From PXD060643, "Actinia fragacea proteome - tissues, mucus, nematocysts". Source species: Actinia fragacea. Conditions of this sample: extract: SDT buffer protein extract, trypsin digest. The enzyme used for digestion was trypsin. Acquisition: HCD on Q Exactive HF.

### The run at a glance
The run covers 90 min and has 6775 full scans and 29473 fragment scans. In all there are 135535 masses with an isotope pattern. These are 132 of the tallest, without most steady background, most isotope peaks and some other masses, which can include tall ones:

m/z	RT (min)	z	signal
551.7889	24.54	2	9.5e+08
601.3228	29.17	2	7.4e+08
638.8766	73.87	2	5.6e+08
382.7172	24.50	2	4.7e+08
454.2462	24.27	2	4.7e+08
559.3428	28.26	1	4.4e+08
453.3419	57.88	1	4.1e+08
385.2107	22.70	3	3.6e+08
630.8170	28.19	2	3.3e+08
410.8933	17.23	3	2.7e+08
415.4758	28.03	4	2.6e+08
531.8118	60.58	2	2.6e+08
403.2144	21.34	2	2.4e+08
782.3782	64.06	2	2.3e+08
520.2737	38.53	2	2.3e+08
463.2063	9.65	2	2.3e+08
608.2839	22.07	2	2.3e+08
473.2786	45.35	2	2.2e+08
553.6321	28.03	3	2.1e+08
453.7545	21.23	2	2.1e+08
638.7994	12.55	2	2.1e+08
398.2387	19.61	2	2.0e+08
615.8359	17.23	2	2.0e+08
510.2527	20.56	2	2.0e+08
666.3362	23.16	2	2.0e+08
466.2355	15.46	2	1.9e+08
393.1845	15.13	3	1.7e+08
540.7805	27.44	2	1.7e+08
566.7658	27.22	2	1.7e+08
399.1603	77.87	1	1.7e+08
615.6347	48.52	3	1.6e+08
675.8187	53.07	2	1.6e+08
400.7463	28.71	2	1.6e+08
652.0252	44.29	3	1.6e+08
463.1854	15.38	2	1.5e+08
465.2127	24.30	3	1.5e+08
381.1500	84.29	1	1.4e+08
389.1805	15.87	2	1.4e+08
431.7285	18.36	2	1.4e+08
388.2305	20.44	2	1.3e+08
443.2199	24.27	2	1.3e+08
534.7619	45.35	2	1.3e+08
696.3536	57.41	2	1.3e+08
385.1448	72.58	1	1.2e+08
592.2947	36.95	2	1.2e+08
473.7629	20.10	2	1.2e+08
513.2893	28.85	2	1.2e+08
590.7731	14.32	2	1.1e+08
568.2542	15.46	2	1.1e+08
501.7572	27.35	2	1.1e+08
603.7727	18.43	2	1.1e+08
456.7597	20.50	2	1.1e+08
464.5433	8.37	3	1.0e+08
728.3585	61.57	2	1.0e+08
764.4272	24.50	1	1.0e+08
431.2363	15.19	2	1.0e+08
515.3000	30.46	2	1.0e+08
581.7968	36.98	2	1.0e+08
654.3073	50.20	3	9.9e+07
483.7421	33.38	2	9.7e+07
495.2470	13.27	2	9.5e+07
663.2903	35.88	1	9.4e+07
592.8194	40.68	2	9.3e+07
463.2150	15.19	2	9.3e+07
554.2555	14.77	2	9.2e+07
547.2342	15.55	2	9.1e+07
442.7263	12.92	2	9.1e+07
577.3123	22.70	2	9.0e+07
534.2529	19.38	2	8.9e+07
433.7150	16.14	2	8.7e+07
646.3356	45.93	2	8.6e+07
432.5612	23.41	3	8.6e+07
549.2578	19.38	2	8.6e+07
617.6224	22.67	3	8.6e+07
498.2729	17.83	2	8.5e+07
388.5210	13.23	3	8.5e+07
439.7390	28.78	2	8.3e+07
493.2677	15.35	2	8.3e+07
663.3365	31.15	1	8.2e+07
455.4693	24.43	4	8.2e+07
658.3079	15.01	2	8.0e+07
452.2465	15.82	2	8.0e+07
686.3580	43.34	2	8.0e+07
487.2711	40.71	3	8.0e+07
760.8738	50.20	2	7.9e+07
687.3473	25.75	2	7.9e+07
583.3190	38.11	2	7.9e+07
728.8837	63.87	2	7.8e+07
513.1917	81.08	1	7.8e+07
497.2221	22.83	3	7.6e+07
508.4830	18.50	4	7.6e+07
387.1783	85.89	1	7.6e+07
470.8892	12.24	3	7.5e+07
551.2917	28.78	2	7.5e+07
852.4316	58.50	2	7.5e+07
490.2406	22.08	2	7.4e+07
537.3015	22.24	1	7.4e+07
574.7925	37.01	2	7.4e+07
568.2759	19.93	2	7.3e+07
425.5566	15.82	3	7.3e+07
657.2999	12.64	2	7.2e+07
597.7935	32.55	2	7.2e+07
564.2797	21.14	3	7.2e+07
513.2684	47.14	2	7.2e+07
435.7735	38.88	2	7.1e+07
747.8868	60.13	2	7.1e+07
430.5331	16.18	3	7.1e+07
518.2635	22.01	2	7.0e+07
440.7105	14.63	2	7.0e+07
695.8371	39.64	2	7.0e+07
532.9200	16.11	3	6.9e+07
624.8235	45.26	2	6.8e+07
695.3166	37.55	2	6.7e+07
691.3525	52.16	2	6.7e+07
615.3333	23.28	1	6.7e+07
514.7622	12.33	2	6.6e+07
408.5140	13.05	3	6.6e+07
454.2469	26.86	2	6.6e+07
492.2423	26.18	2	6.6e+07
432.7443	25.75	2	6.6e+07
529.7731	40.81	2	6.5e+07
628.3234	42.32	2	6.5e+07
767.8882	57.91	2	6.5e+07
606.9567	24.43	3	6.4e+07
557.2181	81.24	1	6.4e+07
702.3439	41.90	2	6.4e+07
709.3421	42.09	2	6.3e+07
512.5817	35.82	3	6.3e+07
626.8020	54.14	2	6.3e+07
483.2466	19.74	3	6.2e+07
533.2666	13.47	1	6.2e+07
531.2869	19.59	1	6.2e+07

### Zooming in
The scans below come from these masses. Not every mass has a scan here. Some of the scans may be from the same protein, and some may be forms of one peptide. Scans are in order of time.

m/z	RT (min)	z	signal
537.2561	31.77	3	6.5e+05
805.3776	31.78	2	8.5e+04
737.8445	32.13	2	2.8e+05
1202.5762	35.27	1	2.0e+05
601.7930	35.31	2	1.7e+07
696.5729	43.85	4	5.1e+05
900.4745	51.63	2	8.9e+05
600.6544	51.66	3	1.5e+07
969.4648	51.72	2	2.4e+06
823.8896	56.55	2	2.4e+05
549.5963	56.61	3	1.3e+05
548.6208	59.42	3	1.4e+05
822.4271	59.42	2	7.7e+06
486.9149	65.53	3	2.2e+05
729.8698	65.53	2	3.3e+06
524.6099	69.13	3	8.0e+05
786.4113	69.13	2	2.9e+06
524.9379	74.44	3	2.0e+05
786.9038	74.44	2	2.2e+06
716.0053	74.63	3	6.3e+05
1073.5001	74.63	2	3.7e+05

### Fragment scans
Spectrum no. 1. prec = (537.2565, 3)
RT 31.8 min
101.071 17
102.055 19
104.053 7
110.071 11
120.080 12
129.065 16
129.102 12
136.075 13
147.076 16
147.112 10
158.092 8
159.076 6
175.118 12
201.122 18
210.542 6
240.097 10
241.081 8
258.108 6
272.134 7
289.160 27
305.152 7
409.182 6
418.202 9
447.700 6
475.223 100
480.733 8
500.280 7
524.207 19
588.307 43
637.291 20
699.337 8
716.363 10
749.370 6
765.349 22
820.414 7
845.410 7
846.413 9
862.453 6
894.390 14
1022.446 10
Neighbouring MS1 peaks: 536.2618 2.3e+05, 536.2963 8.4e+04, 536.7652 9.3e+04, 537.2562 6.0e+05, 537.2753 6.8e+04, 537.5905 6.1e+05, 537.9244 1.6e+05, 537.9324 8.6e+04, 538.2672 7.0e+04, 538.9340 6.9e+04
Identified fragments: 101.071 is immonium Q, 102.055 is immonium E, 110.071 is immonium H, 158.092 is y1-NH3+, 175.118 is y1+, 240.097 is internal QE-H2O, 258.108 is internal QE, 272.134 is y3-NH3+, 289.160 is y3+, 409.182 is b4+, 418.202 is y4+, 447.700 is b8++, 475.223 is y5+, 524.207 is b5+, 588.307 is y6+, 637.291 is b6+, 699.337 is y7-NH3+, 716.363 is y7+, 765.349 is b7+, 845.410 is y8+, 894.390 is b8+, 1022.446 is b9+
Assignment: GDVHDLQEQLGEGGR
Reliability: confident

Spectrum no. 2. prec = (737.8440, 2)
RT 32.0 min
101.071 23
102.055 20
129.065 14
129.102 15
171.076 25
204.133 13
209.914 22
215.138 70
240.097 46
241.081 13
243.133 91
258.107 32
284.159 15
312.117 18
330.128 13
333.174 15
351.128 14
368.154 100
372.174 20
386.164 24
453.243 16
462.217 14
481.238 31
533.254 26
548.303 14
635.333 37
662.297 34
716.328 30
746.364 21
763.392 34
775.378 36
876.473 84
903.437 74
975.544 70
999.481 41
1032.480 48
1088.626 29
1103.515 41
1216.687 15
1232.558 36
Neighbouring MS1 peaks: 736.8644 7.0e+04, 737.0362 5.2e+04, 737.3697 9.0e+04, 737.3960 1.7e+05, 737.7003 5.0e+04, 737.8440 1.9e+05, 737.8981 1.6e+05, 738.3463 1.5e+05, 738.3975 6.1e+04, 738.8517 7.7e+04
Identified fragments: 102.055 is immonium E, 129.102 is y1-H2O+, 204.133 is y2+, 215.138 is a2+, 240.097 is internal AEG-H2O, 243.133 is b2+, 258.107 is internal AEG, 312.117 is internal EEA-H2O, 330.128 is internal EEA, 333.174 is y3+, 372.174 is b3+, 462.217 is y4+, 533.254 is y5+, 662.297 is y6+, 775.378 is y7+, 903.437 is y9+, 1032.480 is y10+, 1103.515 is y11+, 1232.558 is y12+
Assignment: LEEAEGALEAEEGK
Reliability: confident

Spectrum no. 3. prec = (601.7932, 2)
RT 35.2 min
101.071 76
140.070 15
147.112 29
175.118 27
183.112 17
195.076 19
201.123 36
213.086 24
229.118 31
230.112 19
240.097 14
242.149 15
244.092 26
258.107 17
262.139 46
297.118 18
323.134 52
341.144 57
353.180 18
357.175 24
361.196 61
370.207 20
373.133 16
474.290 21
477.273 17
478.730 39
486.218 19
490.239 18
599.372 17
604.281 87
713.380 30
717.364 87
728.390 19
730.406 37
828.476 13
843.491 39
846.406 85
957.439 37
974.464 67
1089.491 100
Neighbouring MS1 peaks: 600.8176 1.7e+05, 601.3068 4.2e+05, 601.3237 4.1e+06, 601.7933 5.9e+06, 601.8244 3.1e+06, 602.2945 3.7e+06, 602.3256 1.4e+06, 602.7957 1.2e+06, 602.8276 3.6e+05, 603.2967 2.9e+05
Identified fragments: 101.071 is immonium Q, 175.118 is y1+, 201.123 is a2+, 229.118 is b2+, 230.112 is internal QE-CO, 240.097 is internal QE-H2O, 244.092 is internal DQ, 258.107 is internal QE, 357.175 is b3+, 361.196 is y2+, 373.133 is internal DQE, 478.730 is y7-H2O++, 486.218 is b4+, 490.239 is y3+, 604.281 is y4+, 717.364 is y5+, 846.406 is y6+, 957.439 is y7-NH3+, 974.464 is y7+, 1089.491 is y8+
Assignment: IDQEINEWR
Reliability: confident

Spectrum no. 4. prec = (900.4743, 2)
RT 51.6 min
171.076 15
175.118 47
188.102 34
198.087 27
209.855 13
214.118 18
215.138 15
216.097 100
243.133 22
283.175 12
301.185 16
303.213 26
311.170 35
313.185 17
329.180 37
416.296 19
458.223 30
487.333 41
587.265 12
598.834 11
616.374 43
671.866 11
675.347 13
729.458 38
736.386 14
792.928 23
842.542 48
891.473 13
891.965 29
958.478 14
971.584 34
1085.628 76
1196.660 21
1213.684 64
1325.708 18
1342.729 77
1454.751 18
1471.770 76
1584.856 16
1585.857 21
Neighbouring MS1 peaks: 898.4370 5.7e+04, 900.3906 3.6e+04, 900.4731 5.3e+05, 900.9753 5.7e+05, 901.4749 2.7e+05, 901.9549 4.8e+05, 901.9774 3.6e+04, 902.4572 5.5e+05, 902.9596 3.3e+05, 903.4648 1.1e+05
Identified fragments: 175.118 is y1+, 188.102 is a2+, 198.087 is b2-H2O+, 215.138 is internal TL, 216.097 is b2+, 243.133 is internal LE, 301.185 is a3+, 303.213 is y2+, 311.170 is b3-H2O+, 329.180 is b3+, 416.296 is y3+, 458.223 is b4+, 487.333 is y4+, 587.265 is b5+, 598.834 is y10-NH3++, 616.374 is y5+, 671.866 is y11++, 729.458 is y6+, 736.386 is y12++, 792.928 is y13++, 842.542 is y7+, 891.473 is precursor-H2O++, 891.965 is precursor-NH3++, 971.584 is y8+, 1085.628 is y9+, 1196.660 is y10-NH3+, 1213.684 is y10+, 1325.708 is y11-NH3+, 1342.729 is y11+, 1454.751 is y12-NH3+, 1471.770 is y12+, 1584.856 is y13+, 1585.857 is y13+ M+1
Assignment: NTLEEQNELLEALKR
Reliability: confident

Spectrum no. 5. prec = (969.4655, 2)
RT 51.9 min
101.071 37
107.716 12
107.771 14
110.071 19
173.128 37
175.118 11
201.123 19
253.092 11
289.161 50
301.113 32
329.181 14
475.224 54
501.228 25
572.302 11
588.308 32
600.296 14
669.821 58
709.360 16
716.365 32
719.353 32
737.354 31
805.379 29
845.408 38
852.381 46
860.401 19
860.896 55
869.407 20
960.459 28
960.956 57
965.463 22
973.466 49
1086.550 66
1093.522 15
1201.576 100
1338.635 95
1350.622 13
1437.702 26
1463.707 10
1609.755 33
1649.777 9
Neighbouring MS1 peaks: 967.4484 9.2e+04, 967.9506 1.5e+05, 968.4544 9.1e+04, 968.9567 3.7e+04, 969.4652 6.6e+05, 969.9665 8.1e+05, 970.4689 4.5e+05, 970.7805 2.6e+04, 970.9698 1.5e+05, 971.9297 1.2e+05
Relative to scan 1, the neutral mass is about 328.17 Da heavier. Recurring here: scan 1's y1+, y3+, y5+, y6+, y7+ and y8+. Moved by the same mass: that scan's b4+ to 737.354 (b7+ here), b5+ to 852.381 (b8+ here), b6+ to 965.463 (b9+ here), b7+ to 1093.522 (b10+ here), b9+ to 1350.622 (b12+ here).
Identified fragments: 101.071 is immonium Q, 110.071 is immonium H, 173.128 is a2+, 175.118 is y1+, 201.123 is b2+, 253.092 is internal HD, 289.161 is y3+, 301.113 is internal QGD, 329.181 is b3+, 475.224 is y5+, 501.228 is b5+, 572.302 is a6+, 588.308 is y6+, 600.296 is b6+, 669.821 is y12++, 709.360 is a7+, 716.365 is y7+, 719.353 is y13++, 737.354 is b7+, 805.379 is y15++, 845.408 is y8+, 852.381 is b8+, 860.401 is y16-H2O++, 860.896 is y16-NH3++, 869.407 is y16++, 960.459 is precursor-H2O++, 960.956 is precursor-NH3++, 965.463 is b9+, 973.466 is y9+, 1086.550 is y10+, 1093.522 is b10+, 1201.576 is y11+, 1338.635 is y12+, 1350.622 is b12+, 1437.702 is y13+, 1463.707 is b13+, 1609.755 is y15+, 1649.777 is b15+
Assignment: SLQGDVHDLQEQLGEGGR
Reliability: confident

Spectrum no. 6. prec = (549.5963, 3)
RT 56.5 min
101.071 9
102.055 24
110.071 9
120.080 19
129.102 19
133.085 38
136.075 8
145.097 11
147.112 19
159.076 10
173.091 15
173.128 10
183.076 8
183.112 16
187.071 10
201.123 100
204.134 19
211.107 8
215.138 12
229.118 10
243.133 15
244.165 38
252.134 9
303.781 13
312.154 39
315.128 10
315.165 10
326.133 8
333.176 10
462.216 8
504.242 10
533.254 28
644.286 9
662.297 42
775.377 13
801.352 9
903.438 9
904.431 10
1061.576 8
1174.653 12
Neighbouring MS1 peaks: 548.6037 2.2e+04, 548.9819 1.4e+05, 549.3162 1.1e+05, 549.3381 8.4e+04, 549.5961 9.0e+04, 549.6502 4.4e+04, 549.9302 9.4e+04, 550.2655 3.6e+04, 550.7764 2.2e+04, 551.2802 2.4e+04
Relative to scan 2, this peptide measures about 172.09 Da heavier. The peaks in common include scan 2's y2+, y3+, y4+, y5+, y6+, y7+ and y9+.
Identified fragments: 102.055 is immonium E, 129.102 is y1-H2O+, 145.097 is a2+, 147.112 is y1+, 173.091 is b2+, 204.134 is y2+, 315.165 is y3-H2O+, 333.176 is y3+, 462.216 is y4+, 533.254 is y5+, 644.286 is y6-H2O+, 662.297 is y6+, 775.377 is y7+, 801.352 is b8+, 903.438 is y9+
Assignment: TALEEAEGALEAEEGK
Reliability: confident

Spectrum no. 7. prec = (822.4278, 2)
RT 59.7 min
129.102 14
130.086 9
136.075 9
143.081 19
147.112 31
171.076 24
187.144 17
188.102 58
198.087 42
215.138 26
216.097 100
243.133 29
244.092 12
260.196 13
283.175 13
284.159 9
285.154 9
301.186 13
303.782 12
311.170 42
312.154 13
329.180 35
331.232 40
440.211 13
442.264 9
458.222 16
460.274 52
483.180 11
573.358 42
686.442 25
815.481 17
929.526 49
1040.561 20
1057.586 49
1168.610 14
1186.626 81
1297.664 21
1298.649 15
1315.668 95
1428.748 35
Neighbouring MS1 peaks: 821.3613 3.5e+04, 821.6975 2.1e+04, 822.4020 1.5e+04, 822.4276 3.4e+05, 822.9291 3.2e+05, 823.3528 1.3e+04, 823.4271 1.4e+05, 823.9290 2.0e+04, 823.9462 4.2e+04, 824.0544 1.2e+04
Compared with scan 4, the neutral mass is about 156.09 Da lighter. Shared peaks include that scan's b2+, b3+ and b4+. Shifted by that mass: scan 4's y3+ to 260.196 (y2+ here), y4+ to 331.232 (y3+ here), y5+ to 460.274 (y4+ here), y6+ to 573.358 (y5+ here), y7+ to 686.442 (y6+ here).
Identified fragments: 129.102 is y1-H2O+, 130.086 is y1-NH3+, 147.112 is y1+, 187.144 is internal TL-CO, 188.102 is a2+, 198.087 is b2-H2O+, 215.138 is internal TL, 216.097 is b2+, 243.133 is internal LE, 244.092 is internal NE, 260.196 is y2+, 301.186 is a3+, 311.170 is b3-H2O+, 312.154 is b3-NH3+, 329.180 is b3+, 331.232 is y3+, 440.211 is b4-H2O+, 442.264 is y4-H2O+, 458.222 is b4+, 460.274 is y4+, 573.358 is y5+, 686.442 is y6+, 815.481 is y7+, 929.526 is y8+, 1040.561 is y9-NH3+, 1057.586 is y9+, 1168.610 is y10-H2O+, 1186.626 is y10+, 1297.664 is y11-H2O+, 1298.649 is y11-NH3+, 1315.668 is y11+, 1428.748 is y12+
Assignment: NTLEEQNELLEALK
Reliability: confident

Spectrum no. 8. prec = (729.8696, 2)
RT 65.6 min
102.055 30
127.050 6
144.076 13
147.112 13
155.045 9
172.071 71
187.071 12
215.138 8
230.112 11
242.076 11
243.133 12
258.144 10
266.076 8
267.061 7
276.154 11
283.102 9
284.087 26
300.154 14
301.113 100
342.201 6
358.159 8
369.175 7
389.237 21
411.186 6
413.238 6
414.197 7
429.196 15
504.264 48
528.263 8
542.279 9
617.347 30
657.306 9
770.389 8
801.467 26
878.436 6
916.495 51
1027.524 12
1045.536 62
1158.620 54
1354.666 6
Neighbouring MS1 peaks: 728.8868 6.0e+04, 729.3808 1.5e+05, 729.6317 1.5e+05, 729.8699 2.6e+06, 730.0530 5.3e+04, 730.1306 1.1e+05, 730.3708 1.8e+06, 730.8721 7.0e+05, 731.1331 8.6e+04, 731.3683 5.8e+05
Identified fragments: 102.055 is immonium E, 144.076 is a2+, 147.112 is y1+, 155.045 is b2-NH3+, 172.071 is b2+, 187.071 is internal GE, 215.138 is internal EL-CO, 243.133 is internal EL, 258.144 is y2-H2O+, 276.154 is y2+, 283.102 is b3-H2O+, 284.087 is b3-NH3+, 300.154 is internal GEL, 301.113 is b3+, 342.201 is internal LID, 358.159 is internal LED, 389.237 is y3+, 413.238 is internal DALI, 414.197 is b4+, 429.196 is internal GELE, 504.264 is y4+, 617.347 is y5+, 801.467 is y7+, 916.495 is y8+, 1027.524 is y9-H2O+, 1045.536 is y9+, 1158.620 is y10+
Assignment: NGELEDALIDLEK
Reliability: confident

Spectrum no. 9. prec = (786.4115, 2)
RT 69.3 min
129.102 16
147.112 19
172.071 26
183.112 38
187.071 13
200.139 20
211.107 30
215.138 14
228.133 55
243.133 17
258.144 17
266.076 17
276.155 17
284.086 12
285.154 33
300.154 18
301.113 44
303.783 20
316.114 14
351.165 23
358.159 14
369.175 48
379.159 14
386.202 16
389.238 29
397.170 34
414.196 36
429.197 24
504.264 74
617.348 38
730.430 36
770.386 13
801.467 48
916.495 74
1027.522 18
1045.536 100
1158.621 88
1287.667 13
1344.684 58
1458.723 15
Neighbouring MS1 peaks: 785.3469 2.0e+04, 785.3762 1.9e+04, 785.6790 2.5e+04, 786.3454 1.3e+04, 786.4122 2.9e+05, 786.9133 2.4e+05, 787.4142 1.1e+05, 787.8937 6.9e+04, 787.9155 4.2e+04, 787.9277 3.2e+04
Relative to scan 8, this peptide measures about 113.08 Da heavier. Shared peaks include that scan's y2+, y3+, y4+, y5+, y7+, y8+, y9+ and y10+. Moved by the same mass: that scan's b2+ to 285.154 (b3+ here), b3+ to 414.196 (b4+ here).
Identified fragments: 129.102 is y1-H2O+, 147.112 is y1+, 172.071 is internal NG, 187.071 is internal GE, 200.139 is a2+, 211.107 is b2-NH3+, 215.138 is internal EL-CO, 228.133 is b2+, 243.133 is internal EL, 258.144 is y2-H2O+, 276.155 is y2+, 285.154 is b3+, 300.154 is internal GEL, 301.113 is internal NGE, 316.114 is internal EDA, 358.159 is internal LED, 386.202 is a4+, 389.238 is y3+, 397.170 is b4-NH3+, 414.196 is b4+, 429.197 is internal GELE, 504.264 is y4+, 617.348 is y5+, 730.430 is y6+, 801.467 is y7+, 916.495 is y8+, 1027.522 is y9-H2O+, 1045.536 is y9+, 1158.621 is y10+, 1287.667 is y11+, 1344.684 is y12+, 1458.723 is y13+
Assignment: LNGELEDALIDLEK
Reliability: confident

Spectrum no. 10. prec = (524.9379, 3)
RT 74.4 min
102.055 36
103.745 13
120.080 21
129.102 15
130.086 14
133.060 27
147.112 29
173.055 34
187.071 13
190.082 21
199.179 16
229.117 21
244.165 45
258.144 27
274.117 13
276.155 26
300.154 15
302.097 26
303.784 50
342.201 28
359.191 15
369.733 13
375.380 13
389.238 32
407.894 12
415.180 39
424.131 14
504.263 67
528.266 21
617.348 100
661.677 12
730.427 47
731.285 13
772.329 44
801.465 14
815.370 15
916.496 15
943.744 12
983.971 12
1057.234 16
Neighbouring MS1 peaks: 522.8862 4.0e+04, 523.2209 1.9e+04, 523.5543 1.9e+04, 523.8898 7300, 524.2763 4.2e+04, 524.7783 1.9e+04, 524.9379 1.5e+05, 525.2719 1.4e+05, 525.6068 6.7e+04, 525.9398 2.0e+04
Against scan 9, this peptide measures about 0.98 Da heavier. The peaks in common include that scan's y1+, y2+, y3+, y4+, y5+, y6+, y7+ and y8+. Moved by the same mass: that scan's b2+ to 229.117, b4+ to 415.180.
Identified fragments: 102.055 is immonium E, 129.102 is y1-H2O+, 130.086 is y1-NH3+, 147.112 is y1+, 173.055 is internal N[Deamidated]G, 187.071 is internal GE, 229.117 is b2+, 258.144 is a3+, 276.155 is y2+, 300.154 is internal GEL, 302.097 is internal N[Deamidated]GE, 342.201 is internal LID, 389.238 is y3+, 415.180 is b4+, 504.263 is y4+, 528.266 is b5+, 617.348 is y5+, 730.427 is y6+, 772.329 is b7+, 801.465 is y7+, 916.496 is y8+
Assignment: LN[Deamidated]GELEDALIDLEK
Reliability: confident

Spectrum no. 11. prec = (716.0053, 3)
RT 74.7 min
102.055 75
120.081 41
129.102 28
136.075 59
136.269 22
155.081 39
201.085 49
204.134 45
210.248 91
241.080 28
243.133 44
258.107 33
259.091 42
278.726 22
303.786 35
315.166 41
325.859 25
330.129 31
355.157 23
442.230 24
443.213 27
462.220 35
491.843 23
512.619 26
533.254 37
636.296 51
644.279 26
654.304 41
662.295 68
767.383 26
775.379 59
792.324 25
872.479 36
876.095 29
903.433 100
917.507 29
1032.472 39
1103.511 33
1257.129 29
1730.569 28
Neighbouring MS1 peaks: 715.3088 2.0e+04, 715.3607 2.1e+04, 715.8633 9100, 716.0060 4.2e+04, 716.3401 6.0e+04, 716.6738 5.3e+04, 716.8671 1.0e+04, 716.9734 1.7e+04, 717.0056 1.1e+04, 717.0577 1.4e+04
Compared with scan 6, the neutral mass is about 499.23 Da heavier. Shared peaks include that scan's y2+, y4+, y5+, y6+, y7+ and y9+.
Identified fragments: 102.055 is a1+, 129.102 is y1-H2O+, 201.085 is internal EA, 204.134 is y2+, 241.080 is b2-H2O+, 243.133 is internal EL, 258.107 is internal AEG, 259.091 is b2+, 315.166 is y3-H2O+, 330.129 is internal EEA, 443.213 is y9-H2O++, 462.220 is y4+, 533.254 is y5+, 644.279 is y6-H2O+, 654.304 is b6-H2O+, 662.295 is y6+, 767.383 is b7-H2O+, 775.379 is y7+, 903.433 is y9+, 1032.472 is y10+, 1103.511 is y11+
Assignment: EELQTALEEAEGALEAEEGK
Reliability: probable

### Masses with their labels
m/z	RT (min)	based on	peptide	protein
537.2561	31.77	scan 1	GDVHDLQEQLGEGGR	Myosin heavy chain, striated muscle-like isoform X1 (A0A6P8IE54)
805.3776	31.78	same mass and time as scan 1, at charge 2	GDVHDLQEQLGEGGR	Myosin heavy chain, striated muscle-like isoform X1 (A0A6P8IE54)
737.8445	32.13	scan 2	LEEAEGALEAEEGK	Myosin heavy chain, striated muscle-like isoform X1 (A0A6P8IE54)
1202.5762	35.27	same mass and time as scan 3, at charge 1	IDQEINEWR	Myosin heavy chain, striated muscle-like isoform X1 (A0A6P8IE54)
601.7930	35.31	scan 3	IDQEINEWR	Myosin heavy chain, striated muscle-like isoform X1 (A0A6P8IE54)
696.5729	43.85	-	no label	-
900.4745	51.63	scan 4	NTLEEQNELLEALKR	Myosin heavy chain, striated muscle-like isoform X1 (A0A6P8IE54)
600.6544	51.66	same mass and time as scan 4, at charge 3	NTLEEQNELLEALKR	Myosin heavy chain, striated muscle-like isoform X1 (A0A6P8IE54)
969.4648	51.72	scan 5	SLQGDVHDLQEQLGEGGR	Myosin heavy chain, striated muscle-like isoform X1 (A0A6P8IE54)
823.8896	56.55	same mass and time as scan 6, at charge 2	TALEEAEGALEAEEGK	Myosin heavy chain, striated muscle-like isoform X1 (A0A6P8IE54)
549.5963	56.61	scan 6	TALEEAEGALEAEEGK	Myosin heavy chain, striated muscle-like isoform X1 (A0A6P8IE54)
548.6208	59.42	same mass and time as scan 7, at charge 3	NTLEEQNELLEALK	Myosin heavy chain, striated muscle-like isoform X1 (A0A6P8IE54)
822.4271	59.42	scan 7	NTLEEQNELLEALK	Myosin heavy chain, striated muscle-like isoform X1 (A0A6P8IE54)
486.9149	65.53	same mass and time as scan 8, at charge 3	NGELEDALIDLEK	Myosin heavy chain, striated muscle-like isoform X1 (A0A6P8IE54)
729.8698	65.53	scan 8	NGELEDALIDLEK	Myosin heavy chain, striated muscle-like isoform X1 (A0A6P8IE54)
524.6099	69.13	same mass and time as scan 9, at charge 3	LNGELEDALIDLEK	Myosin heavy chain, striated muscle-like isoform X1 (A0A6P8IE54)
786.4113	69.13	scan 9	LNGELEDALIDLEK	Myosin heavy chain, striated muscle-like isoform X1 (A0A6P8IE54)
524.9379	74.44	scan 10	LN[Deamidated]GELEDALIDLEK	Myosin heavy chain, striated muscle-like isoform X1 (A0A6P8IE54)
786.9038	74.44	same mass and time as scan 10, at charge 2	LN[Deamidated]GELEDALIDLEK	Myosin heavy chain, striated muscle-like isoform X1 (A0A6P8IE54)
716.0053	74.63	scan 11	EELQTALEEAEGALEAEEGK	Myosin heavy chain, striated muscle-like isoform X1 (A0A6P8IE54)
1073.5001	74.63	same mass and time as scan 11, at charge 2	EELQTALEEAEGALEAEEGK	Myosin heavy chain, striated muscle-like isoform X1 (A0A6P8IE54)

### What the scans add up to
- Scans 1, 2, 3, 4, 5, 6, 7, 8, 9, 10 and 11: 10 peptides of Myosin heavy chain, striated muscle-like isoform X1 (LOC116299520, A0A6P8IE54, Actinia tenebrosa). These scans cover residues 1411-1424, 1439-1447, 1476-1490, 1494-1511 and 1528-1547 of its 1948 residues.